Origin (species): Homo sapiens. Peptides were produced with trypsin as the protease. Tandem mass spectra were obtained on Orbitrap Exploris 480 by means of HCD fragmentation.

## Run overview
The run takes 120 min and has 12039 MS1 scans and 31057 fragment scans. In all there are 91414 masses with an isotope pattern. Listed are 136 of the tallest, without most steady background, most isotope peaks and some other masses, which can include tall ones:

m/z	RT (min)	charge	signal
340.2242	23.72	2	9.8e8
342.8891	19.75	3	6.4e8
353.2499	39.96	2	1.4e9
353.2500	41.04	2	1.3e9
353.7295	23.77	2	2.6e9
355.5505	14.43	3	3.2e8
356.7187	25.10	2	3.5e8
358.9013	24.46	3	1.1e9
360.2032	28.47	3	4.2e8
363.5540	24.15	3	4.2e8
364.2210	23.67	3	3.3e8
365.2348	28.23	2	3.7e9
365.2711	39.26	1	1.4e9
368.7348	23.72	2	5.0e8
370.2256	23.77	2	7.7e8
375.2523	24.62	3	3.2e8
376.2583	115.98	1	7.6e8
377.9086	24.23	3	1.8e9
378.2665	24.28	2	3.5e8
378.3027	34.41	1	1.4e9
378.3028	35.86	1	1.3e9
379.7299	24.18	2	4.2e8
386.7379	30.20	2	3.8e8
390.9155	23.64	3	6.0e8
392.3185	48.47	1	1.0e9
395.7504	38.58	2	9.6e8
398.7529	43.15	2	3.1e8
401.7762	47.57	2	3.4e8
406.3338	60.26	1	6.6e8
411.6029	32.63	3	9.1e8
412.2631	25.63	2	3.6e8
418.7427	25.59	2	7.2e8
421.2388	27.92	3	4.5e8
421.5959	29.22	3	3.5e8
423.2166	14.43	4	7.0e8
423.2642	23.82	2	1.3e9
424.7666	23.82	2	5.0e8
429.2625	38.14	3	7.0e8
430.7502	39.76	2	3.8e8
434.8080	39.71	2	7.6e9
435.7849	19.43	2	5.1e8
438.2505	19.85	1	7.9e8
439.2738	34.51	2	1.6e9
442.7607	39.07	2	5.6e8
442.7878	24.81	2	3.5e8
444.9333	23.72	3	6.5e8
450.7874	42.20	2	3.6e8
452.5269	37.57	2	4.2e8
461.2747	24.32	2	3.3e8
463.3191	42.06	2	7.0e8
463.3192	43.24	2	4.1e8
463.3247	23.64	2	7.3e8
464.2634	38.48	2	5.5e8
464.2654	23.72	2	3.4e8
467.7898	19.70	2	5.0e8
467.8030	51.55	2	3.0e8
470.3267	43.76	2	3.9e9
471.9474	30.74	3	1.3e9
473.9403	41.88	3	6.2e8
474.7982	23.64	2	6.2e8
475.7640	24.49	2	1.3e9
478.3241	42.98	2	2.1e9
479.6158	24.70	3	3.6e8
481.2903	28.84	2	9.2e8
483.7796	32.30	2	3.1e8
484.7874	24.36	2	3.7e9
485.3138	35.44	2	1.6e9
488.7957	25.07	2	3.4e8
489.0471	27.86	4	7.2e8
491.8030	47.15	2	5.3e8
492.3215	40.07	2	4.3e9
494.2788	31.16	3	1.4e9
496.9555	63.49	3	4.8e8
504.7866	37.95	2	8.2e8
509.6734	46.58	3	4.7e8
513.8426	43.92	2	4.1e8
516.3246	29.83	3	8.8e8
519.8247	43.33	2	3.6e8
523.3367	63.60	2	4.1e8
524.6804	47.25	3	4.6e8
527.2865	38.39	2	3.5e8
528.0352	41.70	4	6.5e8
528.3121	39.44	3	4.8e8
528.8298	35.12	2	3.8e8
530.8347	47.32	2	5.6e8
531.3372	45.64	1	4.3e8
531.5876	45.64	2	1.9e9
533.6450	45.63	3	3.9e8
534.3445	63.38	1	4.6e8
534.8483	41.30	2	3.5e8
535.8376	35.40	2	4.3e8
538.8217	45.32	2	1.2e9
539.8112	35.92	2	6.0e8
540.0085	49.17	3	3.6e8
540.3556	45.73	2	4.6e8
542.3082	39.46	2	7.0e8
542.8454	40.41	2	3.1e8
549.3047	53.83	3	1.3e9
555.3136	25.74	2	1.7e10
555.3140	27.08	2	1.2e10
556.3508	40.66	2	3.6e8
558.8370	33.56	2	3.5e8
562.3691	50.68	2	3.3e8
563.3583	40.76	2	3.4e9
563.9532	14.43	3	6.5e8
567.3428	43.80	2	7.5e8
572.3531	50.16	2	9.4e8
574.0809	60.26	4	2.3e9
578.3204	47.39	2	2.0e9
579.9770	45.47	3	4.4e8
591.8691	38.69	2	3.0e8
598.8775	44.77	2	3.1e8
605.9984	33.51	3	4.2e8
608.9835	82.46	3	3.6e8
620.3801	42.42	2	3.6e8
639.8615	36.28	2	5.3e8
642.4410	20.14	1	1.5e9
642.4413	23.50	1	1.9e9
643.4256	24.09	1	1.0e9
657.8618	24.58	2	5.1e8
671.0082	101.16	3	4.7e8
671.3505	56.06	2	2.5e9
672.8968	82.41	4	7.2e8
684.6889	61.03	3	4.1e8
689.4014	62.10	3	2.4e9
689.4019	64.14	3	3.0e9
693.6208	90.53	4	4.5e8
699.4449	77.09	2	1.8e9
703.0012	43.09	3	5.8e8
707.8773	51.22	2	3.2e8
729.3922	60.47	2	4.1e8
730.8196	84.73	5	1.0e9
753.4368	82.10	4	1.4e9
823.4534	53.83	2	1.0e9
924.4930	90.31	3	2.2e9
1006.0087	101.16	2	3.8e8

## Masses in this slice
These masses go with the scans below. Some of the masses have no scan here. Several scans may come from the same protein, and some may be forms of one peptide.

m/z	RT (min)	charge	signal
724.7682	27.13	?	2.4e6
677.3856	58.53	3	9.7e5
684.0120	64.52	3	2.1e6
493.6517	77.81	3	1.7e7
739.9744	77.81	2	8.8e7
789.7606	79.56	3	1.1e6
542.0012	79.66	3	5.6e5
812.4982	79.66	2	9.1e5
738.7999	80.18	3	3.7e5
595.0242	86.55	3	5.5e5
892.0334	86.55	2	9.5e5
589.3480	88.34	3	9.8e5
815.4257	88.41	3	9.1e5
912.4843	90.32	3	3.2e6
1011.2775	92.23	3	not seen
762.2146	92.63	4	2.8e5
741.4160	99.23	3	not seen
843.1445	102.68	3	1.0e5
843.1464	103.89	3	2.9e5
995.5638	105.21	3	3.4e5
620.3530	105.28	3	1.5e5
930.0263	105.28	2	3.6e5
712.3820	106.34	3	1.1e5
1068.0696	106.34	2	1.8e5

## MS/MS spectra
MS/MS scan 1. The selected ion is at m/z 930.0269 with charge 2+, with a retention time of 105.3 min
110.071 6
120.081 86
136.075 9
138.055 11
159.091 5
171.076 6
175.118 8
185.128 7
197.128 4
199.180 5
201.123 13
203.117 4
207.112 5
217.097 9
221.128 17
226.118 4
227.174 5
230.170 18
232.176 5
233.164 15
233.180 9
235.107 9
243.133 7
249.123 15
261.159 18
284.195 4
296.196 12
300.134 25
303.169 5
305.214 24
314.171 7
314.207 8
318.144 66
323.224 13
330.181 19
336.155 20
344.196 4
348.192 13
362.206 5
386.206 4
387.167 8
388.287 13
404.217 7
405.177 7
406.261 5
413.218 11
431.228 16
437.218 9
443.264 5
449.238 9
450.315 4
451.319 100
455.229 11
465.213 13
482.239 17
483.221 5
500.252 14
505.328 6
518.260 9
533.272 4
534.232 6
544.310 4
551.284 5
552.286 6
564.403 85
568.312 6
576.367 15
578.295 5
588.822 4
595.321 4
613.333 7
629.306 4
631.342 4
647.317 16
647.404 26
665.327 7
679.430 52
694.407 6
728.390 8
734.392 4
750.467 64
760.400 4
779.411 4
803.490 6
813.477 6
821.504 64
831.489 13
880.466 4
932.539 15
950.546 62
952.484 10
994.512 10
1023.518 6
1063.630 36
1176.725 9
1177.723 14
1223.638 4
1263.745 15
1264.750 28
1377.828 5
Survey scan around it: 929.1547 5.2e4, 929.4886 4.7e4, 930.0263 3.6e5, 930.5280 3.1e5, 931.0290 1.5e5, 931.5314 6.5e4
Annotation:
* 451.319 = y1 +K[+304.2071]
* 564.403 = y2 +L
* 679.430 = y3 +D
* 750.467 = y4 +A
* 821.504 = y5 +A
* 950.546 = y6 +E
* 1063.630 = y7 +L
* 1176.725 = y8 +L
* 1263.745 = y9 +S
* 235.107 = b2 +FS
* 336.155 = b3 +T
* 483.221 = b4 +F
* 803.490 = y5-H2O
* 932.539 = y6-H2O
* 217.097 = b2-H2O
* 318.144 = b3-H2O
* 465.213 = b4-H2O
* 578.295 = b5-H2O
* 665.327 = b6-H2O
* 207.112 = a2
* 455.229 = a4
* 199.180 = internal-LL-CO
* 201.123 = internal-LS
* 221.128 = internal-TF-CO
* 227.174 = internal-LL
* 233.164 = internal-FL-CO
* 243.133 = internal-LE
* 249.123 = internal-TF
* 261.159 = internal-FL
* 296.196 = internal-LSL-H2O
* 314.171 = internal-LEA
* 314.207 = internal-LSL
* 330.181 = internal-FLS-H2O
* 344.196 = internal-TFL-H2O
* 348.192 = internal-FLS
* 362.206 = internal-TFL
* 449.238 = internal-STFL
* 120.081 = imm F
* 305.214 = cleaved tag
Potential peptides:
#1 FSTFLSLLEAADLK[+304.2071]	very high
From: Periostin (POSTN, Q15063)

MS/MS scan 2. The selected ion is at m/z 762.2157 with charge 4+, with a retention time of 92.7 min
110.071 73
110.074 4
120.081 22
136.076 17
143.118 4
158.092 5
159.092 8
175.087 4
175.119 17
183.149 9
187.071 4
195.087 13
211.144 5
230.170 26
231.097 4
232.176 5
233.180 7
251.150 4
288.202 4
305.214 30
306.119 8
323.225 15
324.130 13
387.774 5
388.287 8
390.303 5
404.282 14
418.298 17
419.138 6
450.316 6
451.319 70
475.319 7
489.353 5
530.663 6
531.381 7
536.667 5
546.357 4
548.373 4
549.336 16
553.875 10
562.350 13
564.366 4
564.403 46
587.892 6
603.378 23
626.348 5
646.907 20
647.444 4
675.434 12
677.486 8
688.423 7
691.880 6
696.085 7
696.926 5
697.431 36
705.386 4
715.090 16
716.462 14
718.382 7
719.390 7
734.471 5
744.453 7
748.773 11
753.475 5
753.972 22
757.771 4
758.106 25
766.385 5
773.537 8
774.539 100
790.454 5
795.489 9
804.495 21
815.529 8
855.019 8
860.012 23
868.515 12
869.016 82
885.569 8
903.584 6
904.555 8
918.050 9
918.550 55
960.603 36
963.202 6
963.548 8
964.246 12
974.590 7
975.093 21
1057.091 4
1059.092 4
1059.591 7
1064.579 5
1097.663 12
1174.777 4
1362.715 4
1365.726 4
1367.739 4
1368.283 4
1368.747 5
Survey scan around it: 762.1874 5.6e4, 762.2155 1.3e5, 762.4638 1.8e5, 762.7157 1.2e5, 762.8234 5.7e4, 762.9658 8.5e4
Annotation:
* 451.319 = y1 +K[+304.2071]
* 564.403 = y2 +I
* 677.486 = y3 +I
* 774.539 = y4 +P
* 387.774 = y4++
* 903.584 = y5 +E
* 960.603 = y6 +G
* 1097.663 = y7 +H
* 549.336 = y7++
* 418.298 = b1 +[+304.2071]-L
* 531.381 = b2 +I
* 553.875 = b4++ +K[+304.2071]E[+14.0157]
* 646.907 = b6++ +GE
* 697.431 = b7++ +T
* 753.972 = b8++ +I
* 804.495 = b9++ +T
* 869.016 = b10++ +E
* 918.550 = b11++ +V
* 975.093 = b12++ +I
* 696.085 = b13+++ +H
* 715.090 = b14+++ +G
* 758.106 = b15+++ +E
* 790.454 = b16+++ +P
* 885.569 = y5-H2O
* 868.515 = y13-H2O++
* 688.423 = b7-H2O++
* 795.489 = b9-H2O++
* 860.012 = b10-H2O++
* 390.303 = a1
* 183.149 = internal-PI-CO
* 187.071 = internal-GE
* 195.087 = internal-HG
* 211.144 = internal-PI
* 231.097 = internal-ET
* 251.150 = internal-IH
* 306.119 = internal-HGE-H2O
* 324.130 = internal-HGE
* 110.071 = imm H
* 305.214 = cleaved tag
Potential peptides:
#1 [+304.2071]-LIK[+304.2071]E[+14.0157]GETITEVIHGEPIIK[+304.2071]	moderate
#2 [+304.2071]-LIK[+304.2071]EGE[+14.0157]TITEVIHGEPIIK[+304.2071]	very low
The doubt is over which residue is modified.
From: Periostin (POSTN, Q15063)

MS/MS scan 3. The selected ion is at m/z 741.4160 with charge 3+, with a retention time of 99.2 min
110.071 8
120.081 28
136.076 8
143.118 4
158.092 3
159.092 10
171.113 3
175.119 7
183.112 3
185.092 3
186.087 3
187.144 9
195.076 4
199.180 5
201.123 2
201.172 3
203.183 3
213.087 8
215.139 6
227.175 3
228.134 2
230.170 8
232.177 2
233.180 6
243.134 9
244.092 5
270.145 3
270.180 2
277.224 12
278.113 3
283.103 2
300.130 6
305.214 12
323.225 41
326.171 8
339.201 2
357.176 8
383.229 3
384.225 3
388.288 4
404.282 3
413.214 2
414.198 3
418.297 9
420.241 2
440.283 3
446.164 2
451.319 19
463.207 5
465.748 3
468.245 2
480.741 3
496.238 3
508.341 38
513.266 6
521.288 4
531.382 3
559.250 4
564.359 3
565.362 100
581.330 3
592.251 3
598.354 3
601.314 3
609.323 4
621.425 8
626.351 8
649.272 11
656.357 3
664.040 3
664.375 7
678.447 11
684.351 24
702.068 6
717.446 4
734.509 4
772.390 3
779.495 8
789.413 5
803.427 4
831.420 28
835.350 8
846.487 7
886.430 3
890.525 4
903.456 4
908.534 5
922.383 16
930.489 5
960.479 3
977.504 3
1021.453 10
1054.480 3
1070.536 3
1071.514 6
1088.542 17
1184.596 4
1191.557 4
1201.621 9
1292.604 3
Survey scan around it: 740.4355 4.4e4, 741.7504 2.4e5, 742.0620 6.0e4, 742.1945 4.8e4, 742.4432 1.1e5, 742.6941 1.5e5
Annotation:
* 451.319 = y1 +K[+304.2071]
* 508.341 = y2 +G
* 565.362 = y3 +G
* 678.447 = y4 +I
* 779.495 = y5 +T
* 908.534 = y6 +E
* 270.180 = b3 +VGL
* 384.225 = b4 +N
* 513.266 = b5 +E
* 626.351 = b6 +L
* 789.413 = b7 +Y
* 903.456 = b8 +N
* 960.479 = b9 +G
* 1088.542 = b10 +Q
* 1201.621 = b11 +I
* 890.525 = y6-H2O
* 846.487 = y13-H2O++
* 496.238 = b5-NH3
* 609.323 = b6-NH3
* 772.390 = b7-NH3
* 886.430 = b8-NH3
* 1070.536 = b10-H2O
* 1071.514 = b10-NH3
* 1184.596 = b11-NH3
* 598.354 = a6
* 228.134 = internal-IGG
* 300.130 = internal-NGQ
* 357.176 = internal-LNE
* 413.214 = internal-NGQI
* 414.198 = internal-GLNE
* 136.076 = imm Y
* 305.214 = cleaved tag
Potential peptides:
#1 VGLNELYNGQILETIGGK[+304.2071]	very high
From: Periostin (POSTN, Q15063)

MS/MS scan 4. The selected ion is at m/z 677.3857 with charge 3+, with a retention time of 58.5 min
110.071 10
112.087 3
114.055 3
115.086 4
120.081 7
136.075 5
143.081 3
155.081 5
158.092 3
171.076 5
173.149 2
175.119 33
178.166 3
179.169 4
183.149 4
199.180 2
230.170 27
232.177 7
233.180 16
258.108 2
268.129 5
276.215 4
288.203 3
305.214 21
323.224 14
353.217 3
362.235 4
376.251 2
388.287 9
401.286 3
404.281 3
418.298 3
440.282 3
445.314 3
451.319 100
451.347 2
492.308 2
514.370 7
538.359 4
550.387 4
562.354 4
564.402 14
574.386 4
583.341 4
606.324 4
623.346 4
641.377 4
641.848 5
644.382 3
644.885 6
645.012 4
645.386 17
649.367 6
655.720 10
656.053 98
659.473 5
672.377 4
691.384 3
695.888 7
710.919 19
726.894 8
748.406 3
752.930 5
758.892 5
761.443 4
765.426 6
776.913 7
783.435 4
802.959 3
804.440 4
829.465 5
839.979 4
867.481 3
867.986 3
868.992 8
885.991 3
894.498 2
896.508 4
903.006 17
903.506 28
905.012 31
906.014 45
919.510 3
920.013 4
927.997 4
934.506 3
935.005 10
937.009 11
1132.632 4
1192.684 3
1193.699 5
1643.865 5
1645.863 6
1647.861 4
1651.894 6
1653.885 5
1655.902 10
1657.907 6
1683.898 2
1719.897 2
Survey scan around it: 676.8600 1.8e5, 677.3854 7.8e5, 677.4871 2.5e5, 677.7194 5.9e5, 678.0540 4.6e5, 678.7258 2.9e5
Annotation:
* 175.119 = y1 +R
* 288.203 = y2 +I
* 401.286 = y3 +L
* 514.370 = y4 +I
* 538.359 = y6++ +K[+304.2071]E
* 710.919 = y9++ +SEE
* 761.443 = y10++ +T
* 362.235 = b1 +[+304.2071]-G
* 758.892 = b8++
* 158.092 = y1-NH3
* 752.930 = y10-NH3++
* 1651.894 = y11-NH3
* 919.510 = b11-H2O++
* 920.013 = b11-NH3++
* 656.053 = p-CH4SO+++
* 112.087 = imm R-NH3
* 305.214 = cleaved tag
Potential peptides:
#1 [+304.2071]-GM[+15.9949]TSEEK[+304.2071]EILIR	high
From: Periostin (POSTN, Q15063)

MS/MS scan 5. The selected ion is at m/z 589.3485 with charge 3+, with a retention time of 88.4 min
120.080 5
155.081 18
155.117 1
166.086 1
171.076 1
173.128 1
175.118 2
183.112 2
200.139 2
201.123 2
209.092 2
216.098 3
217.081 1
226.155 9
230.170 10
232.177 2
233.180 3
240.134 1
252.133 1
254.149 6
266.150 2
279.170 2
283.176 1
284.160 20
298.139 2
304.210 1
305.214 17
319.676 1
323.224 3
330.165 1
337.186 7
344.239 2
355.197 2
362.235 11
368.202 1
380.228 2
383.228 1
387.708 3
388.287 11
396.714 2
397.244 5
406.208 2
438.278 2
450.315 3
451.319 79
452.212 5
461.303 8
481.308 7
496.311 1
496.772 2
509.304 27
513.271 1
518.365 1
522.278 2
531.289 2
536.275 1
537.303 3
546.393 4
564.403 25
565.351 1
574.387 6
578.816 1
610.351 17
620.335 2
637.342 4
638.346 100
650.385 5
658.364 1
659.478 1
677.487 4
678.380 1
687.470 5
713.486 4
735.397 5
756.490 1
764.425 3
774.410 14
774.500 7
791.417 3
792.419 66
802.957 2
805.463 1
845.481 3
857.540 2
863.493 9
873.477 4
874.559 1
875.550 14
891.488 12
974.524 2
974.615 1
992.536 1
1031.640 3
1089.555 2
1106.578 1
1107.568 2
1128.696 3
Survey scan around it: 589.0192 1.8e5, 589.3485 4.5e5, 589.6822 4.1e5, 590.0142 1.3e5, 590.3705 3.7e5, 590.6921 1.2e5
Annotation:
* 451.319 = y1 +K[+304.2071]
* 564.403 = y2 +L
* 677.487 = y3 +I
* 774.500 = y4 +N[-17.0265]
* 875.550 = y5 +T
* 438.278 = y5++
* 974.615 = y6 +V
* 1031.640 = y7 +G
* 1128.696 = y8 +P
* 362.235 = b1 +[+304.2071]-G
* 509.304 = b2 +F
* 638.346 = b3 +E
* 735.397 = b4 +P
* 792.419 = b5 +G
* 891.488 = b6 +V
* 992.536 = b7 +T
* 1089.555 = b8 +N[-17.0265]
* 546.393 = y2-H2O
* 659.478 = y3-H2O
* 756.490 = y4-H2O
* 857.540 = y5-H2O
* 620.335 = b3-H2O
* 774.410 = b5-H2O
* 873.477 = b6-H2O
* 974.524 = b7-H2O
* 481.308 = a2
* 610.351 = a3
* 764.425 = a5
* 863.493 = a6
* 155.081 = internal-PG
* 173.128 = internal-VT-CO
* 183.112 = internal-VT-H2O
* 201.123 = internal-VT
* 254.149 = internal-PGV
* 298.139 = internal-VTN[-17.0265]
* 355.197 = internal-PGVT
* 452.212 = internal-PGVTN[-17.0265]
* 120.080 = imm F
* 305.214 = cleaved tag
Potential peptides:
#1 [+304.2071]-GFEPGVTN[-17.0265]ILK[+304.2071]	moderate
From: Periostin (POSTN, Q15063), if the peptide is right

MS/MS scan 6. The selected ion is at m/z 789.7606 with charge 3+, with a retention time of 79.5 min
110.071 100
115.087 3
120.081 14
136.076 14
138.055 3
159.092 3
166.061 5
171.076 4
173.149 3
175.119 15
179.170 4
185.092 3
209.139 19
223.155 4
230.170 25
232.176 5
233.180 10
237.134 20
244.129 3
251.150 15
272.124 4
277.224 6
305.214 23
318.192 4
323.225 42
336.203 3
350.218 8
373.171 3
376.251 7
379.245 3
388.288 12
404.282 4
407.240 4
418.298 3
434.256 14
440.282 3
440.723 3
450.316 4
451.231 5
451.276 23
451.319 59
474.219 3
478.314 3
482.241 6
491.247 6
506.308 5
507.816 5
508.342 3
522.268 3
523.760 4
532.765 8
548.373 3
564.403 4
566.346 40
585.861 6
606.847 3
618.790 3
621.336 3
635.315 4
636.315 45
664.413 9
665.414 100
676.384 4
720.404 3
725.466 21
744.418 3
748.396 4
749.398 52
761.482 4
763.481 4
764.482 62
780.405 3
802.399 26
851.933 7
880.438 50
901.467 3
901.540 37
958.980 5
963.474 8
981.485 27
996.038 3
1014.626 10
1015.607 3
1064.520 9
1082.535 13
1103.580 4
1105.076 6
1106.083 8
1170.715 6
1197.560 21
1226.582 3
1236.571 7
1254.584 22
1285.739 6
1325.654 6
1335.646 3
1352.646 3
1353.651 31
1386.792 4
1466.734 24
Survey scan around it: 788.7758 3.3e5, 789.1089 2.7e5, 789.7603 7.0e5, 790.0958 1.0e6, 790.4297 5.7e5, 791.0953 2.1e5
Annotation:
* 451.319 = y1 +K[+304.2071]
* 566.346 = y2 +D
* 665.414 = y3 +V
* 764.482 = y4 +V
* 901.540 = y5 +H
* 451.276 = y5++
* 1014.626 = y6 +I
* 507.816 = y6++
* 1170.715 = y8 +GV
* 585.861 = y8++
* 1285.739 = y9 +N[+0.9840]
* 1386.792 = y10 +T
* 744.418 = y11++ +T
* 434.256 = b1 +[+304.2071]-E
* 636.315 = b3 +SD
* 749.398 = b4 +I
* 880.438 = b5 +M
* 981.485 = b6 +T
* 1082.535 = b7 +T
* 1197.560 = b8 +N[+0.9840]
* 1254.584 = b9 +G
* 1353.651 = b10 +V
* 1466.734 = b11 +I
* 802.399 = b12++ +H
* 851.933 = b13++ +V
* 901.467 = b14++ +V
* 958.980 = b15++ +D
* 963.474 = b6-H2O
* 1064.520 = b7-H2O
* 1236.571 = b9-H2O
* 1335.646 = b10-H2O
* 1226.582 = a9
* 1325.654 = a10
* 209.139 = internal-HV-CO
* 223.155 = internal-IH-CO
* 237.134 = internal-HV
* 251.150 = internal-IH
* 272.124 = internal-N[+0.9840]GV
* 336.203 = internal-HVV
* 350.218 = internal-VIH
* 373.171 = internal-TN[+0.9840]GV
* 407.240 = internal-GVIH
* 451.231 = internal-HVVD
* 110.071 = imm H
* 305.214 = cleaved tag
Potential peptides:
#1 [+304.2071]-ESDIMTTN[+0.9840]GVIHVVDK[+304.2071]	very high
From: Periostin (POSTN, Q15063)

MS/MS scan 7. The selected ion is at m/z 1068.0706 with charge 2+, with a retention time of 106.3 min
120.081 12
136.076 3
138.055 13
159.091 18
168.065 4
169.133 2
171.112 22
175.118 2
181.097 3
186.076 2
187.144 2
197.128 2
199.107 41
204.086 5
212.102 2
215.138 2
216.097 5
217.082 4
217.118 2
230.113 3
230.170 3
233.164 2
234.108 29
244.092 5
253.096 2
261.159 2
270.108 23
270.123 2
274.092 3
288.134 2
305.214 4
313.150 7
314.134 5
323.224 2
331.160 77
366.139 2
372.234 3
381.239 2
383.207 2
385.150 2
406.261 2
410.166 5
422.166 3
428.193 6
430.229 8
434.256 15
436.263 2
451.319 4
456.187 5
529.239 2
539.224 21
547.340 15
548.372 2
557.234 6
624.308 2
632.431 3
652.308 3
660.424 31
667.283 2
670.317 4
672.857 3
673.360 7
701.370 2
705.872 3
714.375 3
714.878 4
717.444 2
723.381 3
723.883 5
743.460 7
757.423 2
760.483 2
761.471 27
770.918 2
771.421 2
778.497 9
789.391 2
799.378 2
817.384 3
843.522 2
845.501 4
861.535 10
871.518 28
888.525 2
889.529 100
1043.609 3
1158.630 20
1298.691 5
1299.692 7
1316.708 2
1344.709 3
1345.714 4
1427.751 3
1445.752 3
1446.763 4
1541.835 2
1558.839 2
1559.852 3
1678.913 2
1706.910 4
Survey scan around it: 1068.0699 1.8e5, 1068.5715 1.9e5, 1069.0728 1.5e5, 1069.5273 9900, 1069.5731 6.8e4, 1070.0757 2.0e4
Annotation:
* 234.108 = y2 +TN
* 331.160 = y3 +P
* 430.229 = y4 +V
* 434.256 = b1 +[+304.2071]-E
* 547.340 = b2 +L
* 660.424 = b3 +L
* 761.471 = b4 +T
* 889.529 = b5 +Q
* 1043.609 = b7 +PG
* 1158.630 = b8 +D
* 1344.709 = b9 +W
* 1445.752 = b10 +T
* 1558.839 = b11 +L
* 216.097 = y2-H2O
* 217.082 = y2-NH3
* 313.150 = y3-H2O
* 314.134 = y3-NH3
* 673.360 = y6-NH3
* 743.460 = b4-H2O
* 871.518 = b5-H2O
* 1427.751 = b10-H2O
* 406.261 = a1
* 632.431 = a3
* 861.535 = a5
* 1316.708 = a9
* 169.133 = internal-VP-CO
* 171.112 = internal-PT-CO
* 181.097 = internal-PT-H2O
* 187.144 = internal-LT-CO
* 197.128 = internal-VP
* 199.107 = internal-PT
* 212.102 = internal-TQ-H2O
* 215.138 = internal-LT
* 230.113 = internal-TQ
* 233.164 = internal-LF-CO
* 261.159 = internal-LF
* 270.108 = internal-PGD
* 270.123 = internal-WT-H2O
* 288.134 = internal-WT
* 456.187 = internal-PGDW
* 557.234 = internal-PGDWT
* 670.317 = internal-PGDWTL
* 120.081 = imm F
* 159.091 = imm W
* 305.214 = cleaved tag
* 1345.714 = b9 13C
* 1446.763 = b10 13C
* 1559.852 = b11 13C
Potential peptides:
#1 [+304.2071]-ELLTQPGDWTLFVPTN	very high
From: Periostin (POSTN, Q15063)

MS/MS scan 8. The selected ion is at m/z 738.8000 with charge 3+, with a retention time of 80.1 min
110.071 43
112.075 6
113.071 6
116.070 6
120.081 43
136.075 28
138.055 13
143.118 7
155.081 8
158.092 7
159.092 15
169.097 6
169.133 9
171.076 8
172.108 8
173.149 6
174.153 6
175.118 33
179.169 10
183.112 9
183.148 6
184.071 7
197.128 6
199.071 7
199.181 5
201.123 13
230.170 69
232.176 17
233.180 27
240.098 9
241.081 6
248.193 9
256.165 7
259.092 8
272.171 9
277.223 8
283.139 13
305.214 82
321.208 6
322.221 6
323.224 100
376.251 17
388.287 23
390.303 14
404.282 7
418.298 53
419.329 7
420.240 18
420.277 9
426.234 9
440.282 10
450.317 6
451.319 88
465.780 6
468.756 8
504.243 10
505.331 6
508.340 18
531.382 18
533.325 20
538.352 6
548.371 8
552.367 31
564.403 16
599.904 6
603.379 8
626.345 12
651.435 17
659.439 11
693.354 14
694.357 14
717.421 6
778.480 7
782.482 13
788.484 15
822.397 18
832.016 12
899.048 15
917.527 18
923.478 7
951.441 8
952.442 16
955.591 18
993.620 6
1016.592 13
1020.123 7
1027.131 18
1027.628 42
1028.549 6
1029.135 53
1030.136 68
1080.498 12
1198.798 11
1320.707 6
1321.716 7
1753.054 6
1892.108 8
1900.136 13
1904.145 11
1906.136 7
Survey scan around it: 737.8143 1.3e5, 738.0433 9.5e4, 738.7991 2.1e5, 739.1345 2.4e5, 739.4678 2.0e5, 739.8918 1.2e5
Annotation: nothing assigned
Potential peptides: unidentified

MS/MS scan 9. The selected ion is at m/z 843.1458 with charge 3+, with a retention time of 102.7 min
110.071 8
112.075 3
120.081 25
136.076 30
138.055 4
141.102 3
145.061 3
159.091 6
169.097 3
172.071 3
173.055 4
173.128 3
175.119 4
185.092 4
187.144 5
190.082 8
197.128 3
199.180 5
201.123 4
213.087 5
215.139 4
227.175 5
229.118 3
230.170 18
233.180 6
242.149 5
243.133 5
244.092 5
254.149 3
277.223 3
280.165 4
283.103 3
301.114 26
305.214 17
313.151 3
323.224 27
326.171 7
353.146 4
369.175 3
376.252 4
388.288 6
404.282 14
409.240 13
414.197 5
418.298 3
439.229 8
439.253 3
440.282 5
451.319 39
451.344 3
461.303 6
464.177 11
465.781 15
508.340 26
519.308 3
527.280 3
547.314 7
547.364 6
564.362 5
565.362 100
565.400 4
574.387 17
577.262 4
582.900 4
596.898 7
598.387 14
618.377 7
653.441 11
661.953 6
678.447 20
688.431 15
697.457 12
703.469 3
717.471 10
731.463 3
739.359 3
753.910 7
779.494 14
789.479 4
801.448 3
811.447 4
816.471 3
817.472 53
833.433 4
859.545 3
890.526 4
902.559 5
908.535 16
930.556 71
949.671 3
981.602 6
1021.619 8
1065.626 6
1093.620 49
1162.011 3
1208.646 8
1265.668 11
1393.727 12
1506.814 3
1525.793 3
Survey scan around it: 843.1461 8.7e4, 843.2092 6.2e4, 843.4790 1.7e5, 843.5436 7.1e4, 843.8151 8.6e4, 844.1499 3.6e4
Compared with scan 3, the neutral mass is about 305.19 Da heavier. Shared peaks include scan 3's y1, y2, y3, y4, y5 and y6. Moved by the same mass: scan 3's b8 to 1208.646, b9 to 1265.668, b10 to 1393.727, b11 to 1506.814.
Annotation:
* 451.319 = y1 +K[+304.2071]
* 508.340 = y2 +G
* 565.362 = y3 +G
* 678.447 = y4 +I
* 779.494 = y5 +T
* 908.535 = y6 +E
* 1021.619 = y7 +L
* 404.282 = b1 +[+304.2071]-V
* 461.303 = b2 +G
* 574.387 = b3 +L
* 688.431 = b4 +N
* 817.472 = b5 +E
* 930.556 = b6 +L
* 1093.620 = b7 +Y
* 1208.646 = b8 +N[+0.9840]
* 1265.668 = b9 +G
* 1393.727 = b10 +Q
* 1506.814 = b11 +I
* 890.526 = y6-H2O
* 789.479 = a5
* 902.559 = a6
* 1065.626 = a7
* 145.061 = internal-N[+0.9840]G-CO
* 173.055 = internal-N[+0.9840]G
* 187.144 = internal-TI-CO
* 197.128 = internal-TI-H2O
* 199.180 = internal-IL-CO
* 215.139 = internal-TI
* 227.175 = internal-IL
* 242.149 = internal-QI
* 243.133 = internal-EL
* 244.092 = internal-NE
* 301.114 = internal-N[+0.9840]GQ
* 414.197 = internal-GLNE
* 464.177 = internal-YN[+0.9840]GQ
* 136.076 = imm Y
* 305.214 = cleaved tag
Potential peptides:
#1 [+304.2071]-VGLNELYN[+0.9840]GQILETIGGK[+304.2071]	very high
From: Periostin (POSTN, Q15063)

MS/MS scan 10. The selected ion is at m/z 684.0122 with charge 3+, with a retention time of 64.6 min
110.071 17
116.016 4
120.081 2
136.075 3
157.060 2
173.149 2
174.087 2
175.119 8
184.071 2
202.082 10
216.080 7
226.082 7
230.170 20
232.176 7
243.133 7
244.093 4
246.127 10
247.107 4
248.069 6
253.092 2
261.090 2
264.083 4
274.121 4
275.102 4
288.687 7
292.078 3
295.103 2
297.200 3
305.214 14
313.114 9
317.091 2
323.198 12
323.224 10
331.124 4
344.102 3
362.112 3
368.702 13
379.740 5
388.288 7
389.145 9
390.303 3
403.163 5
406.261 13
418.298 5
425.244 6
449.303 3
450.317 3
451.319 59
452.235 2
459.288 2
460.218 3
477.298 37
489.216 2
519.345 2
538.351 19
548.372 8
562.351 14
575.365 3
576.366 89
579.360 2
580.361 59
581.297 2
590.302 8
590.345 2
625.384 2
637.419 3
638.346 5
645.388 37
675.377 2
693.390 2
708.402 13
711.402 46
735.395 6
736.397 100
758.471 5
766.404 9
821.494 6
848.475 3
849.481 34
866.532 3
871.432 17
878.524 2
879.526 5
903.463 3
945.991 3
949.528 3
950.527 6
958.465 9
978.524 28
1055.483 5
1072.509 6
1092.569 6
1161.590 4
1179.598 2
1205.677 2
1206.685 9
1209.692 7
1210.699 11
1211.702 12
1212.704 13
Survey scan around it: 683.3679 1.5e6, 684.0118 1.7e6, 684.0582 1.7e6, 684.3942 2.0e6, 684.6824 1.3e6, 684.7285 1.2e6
Annotation:
* 451.319 = y1 +K[+304.2071]
* 580.361 = y2 +E
* 711.402 = y3 +M
* 871.432 = y4 +C[+57.0215]
* 958.465 = y5 +S
* 1072.509 = y6 +N
* 406.261 = b1 +[+304.2071]-T
* 477.298 = b2 +A
* 576.366 = b3 +V
* 736.397 = b4 +C[+57.0215]
* 849.481 = b5 +I
* 978.524 = b6 +E
* 1092.569 = b7 +N
* 1179.598 = b8 +S
* 562.351 = y2-H2O
* 693.390 = y3-H2O
* 1055.483 = y6-NH3
* 459.288 = b2-H2O
* 1161.590 = b8-H2O
* 449.303 = a2
* 548.372 = a3
* 708.402 = a4
* 950.527 = a6
* 174.087 = internal-NS-CO
* 184.071 = internal-NS-H2O
* 202.082 = internal-NS
* 226.082 = internal-EN-H2O
* 243.133 = internal-IE
* 244.093 = internal-EN
* 246.127 = internal-C[+57.0215]I-CO
* 248.069 = internal-SC[+57.0215]
* 261.090 = internal-ME
* 264.083 = internal-C[+57.0215]M-CO
* 274.121 = internal-C[+57.0215]I
* 292.078 = internal-C[+57.0215]M
* 313.114 = internal-ENS-H2O
* 331.124 = internal-ENS
* 344.102 = internal-NSC[+57.0215]-H2O
* 362.112 = internal-NSC[+57.0215]
* 403.163 = internal-C[+57.0215]IE
* 305.214 = cleaved tag
Potential peptides:
#1 [+304.2071]-TAVC[+57.0215]IENSC[+57.0215]MEK[+304.2071]	very high
From: Periostin (POSTN, Q15063)

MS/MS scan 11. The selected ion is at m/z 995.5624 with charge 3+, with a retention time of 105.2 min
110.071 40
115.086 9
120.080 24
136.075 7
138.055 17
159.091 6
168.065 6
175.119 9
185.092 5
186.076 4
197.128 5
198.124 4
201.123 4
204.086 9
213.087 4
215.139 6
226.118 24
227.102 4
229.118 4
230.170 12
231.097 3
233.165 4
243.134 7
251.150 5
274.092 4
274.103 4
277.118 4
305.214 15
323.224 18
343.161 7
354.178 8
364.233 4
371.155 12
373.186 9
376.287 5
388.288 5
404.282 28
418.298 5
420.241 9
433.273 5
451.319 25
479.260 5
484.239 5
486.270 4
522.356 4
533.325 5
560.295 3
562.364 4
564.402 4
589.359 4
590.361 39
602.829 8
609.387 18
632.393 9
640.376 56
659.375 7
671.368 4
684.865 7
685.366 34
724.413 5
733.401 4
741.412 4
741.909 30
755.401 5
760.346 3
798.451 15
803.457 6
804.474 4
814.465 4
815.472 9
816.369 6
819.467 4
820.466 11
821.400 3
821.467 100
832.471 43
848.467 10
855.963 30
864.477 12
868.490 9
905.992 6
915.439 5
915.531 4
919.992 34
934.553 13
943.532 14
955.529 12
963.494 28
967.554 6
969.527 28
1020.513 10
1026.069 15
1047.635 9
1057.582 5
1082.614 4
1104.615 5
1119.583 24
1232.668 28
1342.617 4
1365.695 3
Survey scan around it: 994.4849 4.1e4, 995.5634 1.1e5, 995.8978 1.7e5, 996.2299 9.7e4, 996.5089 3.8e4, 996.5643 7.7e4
Annotation:
* 451.319 = y1 +K[+304.2071]
* 522.356 = y2 +A
* 609.387 = y3 +S
* 724.413 = y4 +D
* 821.467 = y5 +P
* 934.553 = y6 +I
* 1047.635 = y7 +L
* 420.241 = b1 +[+304.2071]-D
* 533.325 = b2 +I
* 632.393 = b3 +V
* 848.467 = b5 +TN[+0.9840]
* 963.494 = b6 +N[+0.9840]
* 1020.513 = b7 +G
* 1119.583 = b8 +V
* 1232.668 = b9 +I
* 685.366 = b10++ +H
* 741.909 = b11++ +L
* 798.451 = b12++ +I
* 855.963 = b13++ +D
* 919.992 = b14++ +Q
* 969.527 = b15++ +V
* 1026.069 = b16++ +L
* 1082.614 = b17++ +I
* 803.457 = y5-H2O
* 868.490 = y13-NH3++
* 733.401 = b11-NH3++
* 185.092 = internal-PD-CO
* 201.123 = internal-VT
* 213.087 = internal-PD
* 229.118 = internal-ID
* 251.150 = internal-IH
* 274.103 = internal-DSA
* 343.161 = internal-DQV
* 364.233 = internal-IHL
* 371.155 = internal-PDSA
* 479.260 = internal-HLID
* 110.071 = imm H
* 305.214 = cleaved tag
Potential peptides:
#1 [+304.2071]-DIVTN[+0.9840]N[+0.9840]GVIHLIDQVLIPDSAK[+304.2071]	very high
From: Periostin (POSTN, Q15063)

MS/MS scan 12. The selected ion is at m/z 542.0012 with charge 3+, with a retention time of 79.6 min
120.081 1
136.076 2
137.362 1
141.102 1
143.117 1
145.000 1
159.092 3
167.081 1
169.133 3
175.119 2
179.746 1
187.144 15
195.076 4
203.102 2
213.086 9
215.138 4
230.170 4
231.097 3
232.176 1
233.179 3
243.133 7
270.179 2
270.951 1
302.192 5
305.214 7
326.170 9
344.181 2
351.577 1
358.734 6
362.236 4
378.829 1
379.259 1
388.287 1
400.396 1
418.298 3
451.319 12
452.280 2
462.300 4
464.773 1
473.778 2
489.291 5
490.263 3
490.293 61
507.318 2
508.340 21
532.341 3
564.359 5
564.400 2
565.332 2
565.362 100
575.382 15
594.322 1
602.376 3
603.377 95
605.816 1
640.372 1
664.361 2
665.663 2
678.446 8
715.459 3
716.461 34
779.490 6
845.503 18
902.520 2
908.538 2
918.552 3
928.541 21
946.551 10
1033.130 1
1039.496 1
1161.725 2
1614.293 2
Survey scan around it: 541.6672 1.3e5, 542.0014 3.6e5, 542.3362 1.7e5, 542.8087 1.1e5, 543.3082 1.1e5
Against scan 3, the neutral mass is about 598.24 Da lighter. Recurring here: scan 3's y1, y2, y3, y4, y5 and y6. Shifted by that mass: that scan's b9 to 362.236 (b1 here), b10 to 490.293 (b2 here), b11 to 603.377 (b3 here).
Annotation:
* 451.319 = y1 +K[+304.2071]
* 508.340 = y2 +G
* 565.362 = y3 +G
* 678.446 = y4 +I
* 779.490 = y5 +T
* 908.538 = y6 +E
* 362.236 = b1 +[+304.2071]-G
* 490.293 = b2 +Q
* 603.377 = b3 +I
* 716.461 = b4 +L
* 845.503 = b5 +E
* 946.551 = b6 +T
* 928.541 = b6-H2O
* 462.300 = a2
* 575.382 = a3
* 918.552 = a6
* 187.144 = internal-TI-CO
* 203.102 = internal-ET-CO
* 213.086 = internal-ET-H2O
* 215.138 = internal-TI
* 231.097 = internal-ET
* 243.133 = internal-LE
* 326.170 = internal-LET-H2O
* 344.181 = internal-LET
* 305.214 = cleaved tag
Potential peptides:
#1 [+304.2071]-GQILETIGGK[+304.2071]	very high
From: Periostin (POSTN, Q15063)

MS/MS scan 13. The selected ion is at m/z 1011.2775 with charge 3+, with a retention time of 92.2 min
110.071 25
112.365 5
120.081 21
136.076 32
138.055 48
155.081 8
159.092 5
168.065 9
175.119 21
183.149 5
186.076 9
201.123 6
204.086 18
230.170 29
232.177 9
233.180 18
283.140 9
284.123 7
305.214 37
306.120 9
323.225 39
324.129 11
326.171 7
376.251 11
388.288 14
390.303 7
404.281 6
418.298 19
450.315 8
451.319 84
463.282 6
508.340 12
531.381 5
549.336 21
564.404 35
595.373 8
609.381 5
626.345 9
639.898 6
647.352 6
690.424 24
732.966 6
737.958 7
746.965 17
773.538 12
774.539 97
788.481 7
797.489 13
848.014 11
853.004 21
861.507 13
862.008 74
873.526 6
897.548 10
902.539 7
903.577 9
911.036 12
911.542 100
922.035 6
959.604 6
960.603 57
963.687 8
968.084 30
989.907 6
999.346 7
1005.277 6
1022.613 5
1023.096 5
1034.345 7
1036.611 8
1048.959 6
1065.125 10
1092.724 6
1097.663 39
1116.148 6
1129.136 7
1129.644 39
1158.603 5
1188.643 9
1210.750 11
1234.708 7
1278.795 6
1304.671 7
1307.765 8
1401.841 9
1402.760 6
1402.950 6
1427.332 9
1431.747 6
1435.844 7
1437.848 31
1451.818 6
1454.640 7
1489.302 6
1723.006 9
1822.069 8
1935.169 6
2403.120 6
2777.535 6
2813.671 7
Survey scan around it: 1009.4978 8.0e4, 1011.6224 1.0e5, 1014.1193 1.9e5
Annotation:
* 451.319 = y1 +K[+304.2071]
* 564.404 = y2 +I
* 774.539 = y4 +PI
* 903.577 = y5 +E
* 960.603 = y6 +G
* 1097.663 = y7 +H
* 549.336 = y7++
* 1210.750 = y8 +I
* 1307.765 = y18++
* 418.298 = b1 +[+304.2071]-L
* 531.381 = b2 +I
* 963.687 = b3 +K[+304.2071]
* 1092.724 = b4 +E
* 1278.795 = b6 +GE
* 639.898 = b6++
* 690.424 = b7++ +T
* 746.965 = b8++ +I
* 797.489 = b9++ +T
* 1723.006 = b10 +E
* 862.008 = b10++
* 1822.069 = b11 +V
* 911.542 = b11++
* 1935.169 = b12 +I
* 968.084 = b12++
* 1036.611 = b13++ +H
* 1065.125 = b14++ +G
* 1129.644 = b15++ +E
* 1234.708 = b17++ +PI
* 737.958 = b8-H2O++
* 788.481 = b9-H2O++
* 853.004 = b10-H2O++
* 902.539 = b11-H2O++
* 390.303 = a1
* 1005.277 = p-H2O+++
* 284.123 = internal-GEP
* 306.120 = internal-HGE-H2O
* 324.129 = internal-HGE
* 110.071 = imm H
* 305.214 = cleaved tag
Potential peptides:
#1 [+304.2071]-LIK[+304.2071]EGETITEVIHGEPIIK[+304.2071]	very high
From: Periostin (POSTN, Q15063)

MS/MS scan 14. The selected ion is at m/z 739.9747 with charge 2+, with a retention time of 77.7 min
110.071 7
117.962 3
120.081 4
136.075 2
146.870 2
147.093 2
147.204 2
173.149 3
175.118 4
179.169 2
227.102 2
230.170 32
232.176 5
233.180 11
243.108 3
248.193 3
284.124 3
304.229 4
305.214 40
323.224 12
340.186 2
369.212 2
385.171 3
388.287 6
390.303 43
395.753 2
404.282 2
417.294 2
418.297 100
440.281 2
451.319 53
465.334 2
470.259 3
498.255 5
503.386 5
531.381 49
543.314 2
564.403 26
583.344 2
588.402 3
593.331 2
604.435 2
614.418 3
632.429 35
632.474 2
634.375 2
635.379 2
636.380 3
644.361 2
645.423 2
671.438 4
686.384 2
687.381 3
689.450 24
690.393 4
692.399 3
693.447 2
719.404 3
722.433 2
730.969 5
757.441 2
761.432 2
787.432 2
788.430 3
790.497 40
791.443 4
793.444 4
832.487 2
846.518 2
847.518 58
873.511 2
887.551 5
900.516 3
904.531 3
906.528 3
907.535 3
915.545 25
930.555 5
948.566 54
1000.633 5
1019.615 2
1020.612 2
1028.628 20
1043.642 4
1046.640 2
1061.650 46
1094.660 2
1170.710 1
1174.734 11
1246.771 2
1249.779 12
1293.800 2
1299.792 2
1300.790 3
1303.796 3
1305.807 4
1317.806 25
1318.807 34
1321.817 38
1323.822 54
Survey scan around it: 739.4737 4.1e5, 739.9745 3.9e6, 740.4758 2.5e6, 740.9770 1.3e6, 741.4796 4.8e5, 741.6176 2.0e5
Annotation:
* 451.319 = y1 +K[+304.2071]
* 564.403 = y2 +I
* 693.447 = y3 +E
* 790.497 = y4 +P
* 395.753 = y4++
* 847.518 = y5 +G
* 948.566 = y6 +T
* 1061.650 = y7 +I
* 418.297 = b1 +[+304.2071]-I
* 531.381 = b2 +I
* 632.429 = b3 +T
* 689.450 = b4 +G
* 915.545 = b6 +PE
* 1028.628 = b7 +I
* 930.555 = y6-H2O
* 1043.642 = y7-H2O
* 614.418 = b3-H2O
* 671.438 = b4-H2O
* 390.303 = a1
* 503.386 = a2
* 604.435 = a3
* 887.551 = a6
* 1000.633 = a7
* 730.969 = p-H2O++
* 227.102 = internal-PE
* 284.124 = internal-GPE
* 340.186 = internal-PEI
* 369.212 = internal-ITGP
* 385.171 = internal-TGPE
* 305.214 = cleaved tag
Potential peptides:
#1 [+304.2071]-IITGPEIK[+304.2071]	very high
From: Periostin (POSTN, Q15063)

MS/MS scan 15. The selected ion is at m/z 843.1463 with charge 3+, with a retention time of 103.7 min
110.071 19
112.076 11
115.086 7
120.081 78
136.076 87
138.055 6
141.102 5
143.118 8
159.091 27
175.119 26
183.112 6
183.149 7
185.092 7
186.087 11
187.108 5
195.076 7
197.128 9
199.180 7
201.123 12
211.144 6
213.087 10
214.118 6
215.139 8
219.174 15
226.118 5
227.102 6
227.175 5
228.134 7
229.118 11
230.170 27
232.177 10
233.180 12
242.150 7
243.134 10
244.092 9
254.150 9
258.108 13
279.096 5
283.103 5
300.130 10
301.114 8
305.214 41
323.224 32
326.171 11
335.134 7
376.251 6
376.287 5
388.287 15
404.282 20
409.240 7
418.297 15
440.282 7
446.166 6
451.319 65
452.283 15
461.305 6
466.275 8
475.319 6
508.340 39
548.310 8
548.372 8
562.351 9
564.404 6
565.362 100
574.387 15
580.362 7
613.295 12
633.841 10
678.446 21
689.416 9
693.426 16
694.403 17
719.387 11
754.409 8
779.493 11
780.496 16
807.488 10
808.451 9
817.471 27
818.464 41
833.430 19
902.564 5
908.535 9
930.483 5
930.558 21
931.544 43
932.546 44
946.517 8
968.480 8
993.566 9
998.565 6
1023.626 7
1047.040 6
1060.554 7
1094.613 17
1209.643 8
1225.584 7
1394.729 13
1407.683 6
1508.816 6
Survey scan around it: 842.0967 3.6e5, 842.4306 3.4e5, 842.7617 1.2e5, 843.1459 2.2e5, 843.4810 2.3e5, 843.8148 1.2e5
Same precursor as scan 9. A modification may sit on another residue here, which would move the fragments between the two sites. Recurring here: that scan's b2, b3, y1, y2, y3, y4, y5 and y6.
Annotation:
* 451.319 = y1 +K[+304.2071]
* 508.340 = y2 +G
* 565.362 = y3 +G
* 678.446 = y4 +I
* 779.493 = y5 +T
* 908.535 = y6 +E
* 404.282 = b1 +[+304.2071]-V
* 461.305 = b2 +G
* 574.387 = b3 +L
* 689.416 = b4 +N[+0.9840]
* 818.464 = b5 +E
* 931.544 = b6 +L
* 1094.613 = b7 +Y
* 376.287 = a1
* 228.134 = internal-IGG
* 300.130 = internal-NGQ
* 335.134 = internal-YNG
* 136.076 = imm Y
* 305.214 = cleaved tag
* 932.546 = b6 13C
Potential peptides:
#1 [+304.2071]-VGLN[+0.9840]ELYNGQILETIGGK[+304.2071]	high
From: Periostin (POSTN, Q15063)

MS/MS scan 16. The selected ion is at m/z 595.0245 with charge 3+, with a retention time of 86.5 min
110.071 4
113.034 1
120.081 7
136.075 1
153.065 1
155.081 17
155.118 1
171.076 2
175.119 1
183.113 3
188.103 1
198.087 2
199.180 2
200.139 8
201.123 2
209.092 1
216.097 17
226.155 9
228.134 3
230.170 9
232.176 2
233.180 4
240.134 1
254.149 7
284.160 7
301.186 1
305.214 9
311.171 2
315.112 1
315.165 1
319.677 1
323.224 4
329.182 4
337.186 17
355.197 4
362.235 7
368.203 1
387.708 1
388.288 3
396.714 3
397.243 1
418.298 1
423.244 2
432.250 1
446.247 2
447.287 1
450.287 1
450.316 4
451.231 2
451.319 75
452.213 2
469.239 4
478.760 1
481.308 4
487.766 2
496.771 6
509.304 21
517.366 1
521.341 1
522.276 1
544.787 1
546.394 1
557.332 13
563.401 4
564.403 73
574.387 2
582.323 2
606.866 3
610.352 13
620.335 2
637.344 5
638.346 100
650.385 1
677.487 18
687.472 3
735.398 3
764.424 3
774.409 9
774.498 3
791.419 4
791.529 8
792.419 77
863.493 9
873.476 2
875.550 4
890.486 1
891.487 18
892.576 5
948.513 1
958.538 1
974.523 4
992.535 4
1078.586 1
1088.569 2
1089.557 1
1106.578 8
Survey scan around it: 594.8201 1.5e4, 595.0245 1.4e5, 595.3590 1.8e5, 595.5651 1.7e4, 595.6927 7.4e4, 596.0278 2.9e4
Annotation:
* 451.319 = y1 +K[+304.2071]
* 564.403 = y2 +L
* 677.487 = y3 +I
* 791.529 = y4 +N
* 892.576 = y5 +T
* 362.235 = b1 +[+304.2071]-G
* 509.304 = b2 +F
* 638.346 = b3 +E
* 735.398 = b4 +P
* 792.419 = b5 +G
* 891.487 = b6 +V
* 992.535 = b7 +T
* 1106.578 = b8 +N
* 546.394 = y2-H2O
* 774.498 = y4-NH3
* 875.550 = y5-NH3
* 620.335 = b3-H2O
* 774.409 = b5-H2O
* 873.476 = b6-H2O
* 974.523 = b7-H2O
* 1088.569 = b8-H2O
* 1089.557 = b8-NH3
* 481.308 = a2
* 610.352 = a3
* 764.424 = a5
* 863.493 = a6
* 1078.586 = a8
* 155.081 = internal-PG
* 183.113 = internal-VT-H2O
* 188.103 = internal-TN-CO
* 198.087 = internal-TN-H2O
* 200.139 = internal-NI-CO
* 201.123 = internal-VT
* 216.097 = internal-TN
* 228.134 = internal-NI
* 254.149 = internal-PGV
* 311.171 = internal-TNI-H2O
* 315.165 = internal-VTN
* 329.182 = internal-TNI
* 355.197 = internal-PGVT
* 469.239 = internal-PGVTN
* 582.323 = internal-PGVTNI
* 120.081 = imm F
* 305.214 = cleaved tag
Potential peptides:
#1 [+304.2071]-GFEPGVTNILK[+304.2071]	very high
From: Periostin (POSTN, Q15063)

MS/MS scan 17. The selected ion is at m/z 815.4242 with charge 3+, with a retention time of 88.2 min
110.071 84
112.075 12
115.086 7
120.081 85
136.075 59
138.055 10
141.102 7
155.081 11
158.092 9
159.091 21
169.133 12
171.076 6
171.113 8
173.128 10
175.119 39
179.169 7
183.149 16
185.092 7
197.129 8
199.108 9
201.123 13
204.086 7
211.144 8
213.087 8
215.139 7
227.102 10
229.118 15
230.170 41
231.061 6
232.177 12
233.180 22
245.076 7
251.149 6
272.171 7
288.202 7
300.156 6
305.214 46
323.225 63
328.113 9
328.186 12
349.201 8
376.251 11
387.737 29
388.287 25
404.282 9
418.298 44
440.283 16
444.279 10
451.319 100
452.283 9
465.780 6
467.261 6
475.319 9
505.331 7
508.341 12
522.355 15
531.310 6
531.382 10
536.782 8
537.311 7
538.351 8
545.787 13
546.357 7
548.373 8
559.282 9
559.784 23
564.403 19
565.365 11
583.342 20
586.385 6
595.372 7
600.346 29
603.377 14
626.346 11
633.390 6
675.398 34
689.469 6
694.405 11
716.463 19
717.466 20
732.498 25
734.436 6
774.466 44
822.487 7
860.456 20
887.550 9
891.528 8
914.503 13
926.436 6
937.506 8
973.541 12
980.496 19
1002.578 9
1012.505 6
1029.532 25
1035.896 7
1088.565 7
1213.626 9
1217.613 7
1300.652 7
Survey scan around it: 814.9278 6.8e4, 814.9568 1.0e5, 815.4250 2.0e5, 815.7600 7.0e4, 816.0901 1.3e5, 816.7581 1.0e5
Annotation:
* 451.319 = y1 +K[+304.2071]
* 564.403 = y2 +I
* 822.487 = y4 +EE
* 937.506 = y5 +D
* 1213.626 = y7 +FE
* 452.283 = b1 +[+304.2071]-F
* 565.365 = b2 +I
* 694.405 = b3 +E
* 980.496 = b7
* 559.282 = b8++ +H
* 300.156 = internal-IEG
* 110.071 = imm H
* 120.081 = imm F
* 305.214 = cleaved tag
* 559.784 = b8++ 13C
Potential peptides:
#1 [+304.2071]-FIEGGDGHLFEDEEIK[+304.2071] at M+1	very high
From: Periostin (POSTN, Q15063)

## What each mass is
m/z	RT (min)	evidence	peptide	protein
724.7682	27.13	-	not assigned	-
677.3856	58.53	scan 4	[+304.2071]-GM[+15.9949]TSEEK[+304.2071]EILIR	POSTN
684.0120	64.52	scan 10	[+304.2071]-TAVC[+57.0215]IENSC[+57.0215]MEK[+304.2071]	POSTN
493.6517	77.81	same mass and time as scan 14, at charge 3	[+304.2071]-IITGPEIK[+304.2071]	POSTN
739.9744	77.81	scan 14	[+304.2071]-IITGPEIK[+304.2071]	POSTN
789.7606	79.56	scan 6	[+304.2071]-ESDIMTTN[+0.9840]GVIHVVDK[+304.2071]	POSTN
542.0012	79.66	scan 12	[+304.2071]-GQILETIGGK[+304.2071]	POSTN
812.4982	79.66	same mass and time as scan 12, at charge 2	[+304.2071]-GQILETIGGK[+304.2071]	POSTN
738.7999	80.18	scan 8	not assigned	-
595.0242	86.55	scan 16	[+304.2071]-GFEPGVTNILK[+304.2071]	POSTN
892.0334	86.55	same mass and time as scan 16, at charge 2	[+304.2071]-GFEPGVTNILK[+304.2071]	POSTN
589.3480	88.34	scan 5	[+304.2071]-GFEPGVTN[-17.0265]ILK[+304.2071] (uncertain)	POSTN, if the peptide is right
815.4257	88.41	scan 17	[+304.2071]-FIEGGDGHLFEDEEIK[+304.2071] at M+1	POSTN
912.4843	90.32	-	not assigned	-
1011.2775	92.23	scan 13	[+304.2071]-LIK[+304.2071]EGETITEVIHGEPIIK[+304.2071]	POSTN
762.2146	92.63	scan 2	[+304.2071]-LIK[+304.2071]E[+14.0157]GETITEVIHGEPIIK[+304.2071] (site uncertain)	POSTN
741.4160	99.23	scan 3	VGLNELYNGQILETIGGK[+304.2071]	POSTN
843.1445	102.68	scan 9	[+304.2071]-VGLNELYN[+0.9840]GQILETIGGK[+304.2071]	POSTN
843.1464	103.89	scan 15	[+304.2071]-VGLN[+0.9840]ELYNGQILETIGGK[+304.2071]	POSTN
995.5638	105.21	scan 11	[+304.2071]-DIVTN[+0.9840]N[+0.9840]GVIHLIDQVLIPDSAK[+304.2071]	POSTN
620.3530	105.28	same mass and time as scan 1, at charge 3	FSTFLSLLEAADLK[+304.2071]	POSTN
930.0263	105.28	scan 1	FSTFLSLLEAADLK[+304.2071]	POSTN
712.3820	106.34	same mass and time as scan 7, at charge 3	[+304.2071]-ELLTQPGDWTLFVPTN	POSTN
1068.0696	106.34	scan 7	[+304.2071]-ELLTQPGDWTLFVPTN	POSTN

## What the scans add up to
- Scans 1, 2, 3, 4, 6, 7, 9, 10, 11, 12, 13, 14, 15, 16 and 17: 12 peptides of Periostin (POSTN, Q15063). These scans cover residues 350-371, 438-455, 464-475, 509-538, 543-554, 576-586, 611-626, 713-731, 754-761 and 790-805 of its 836 residues. Scan 5 may belong here too.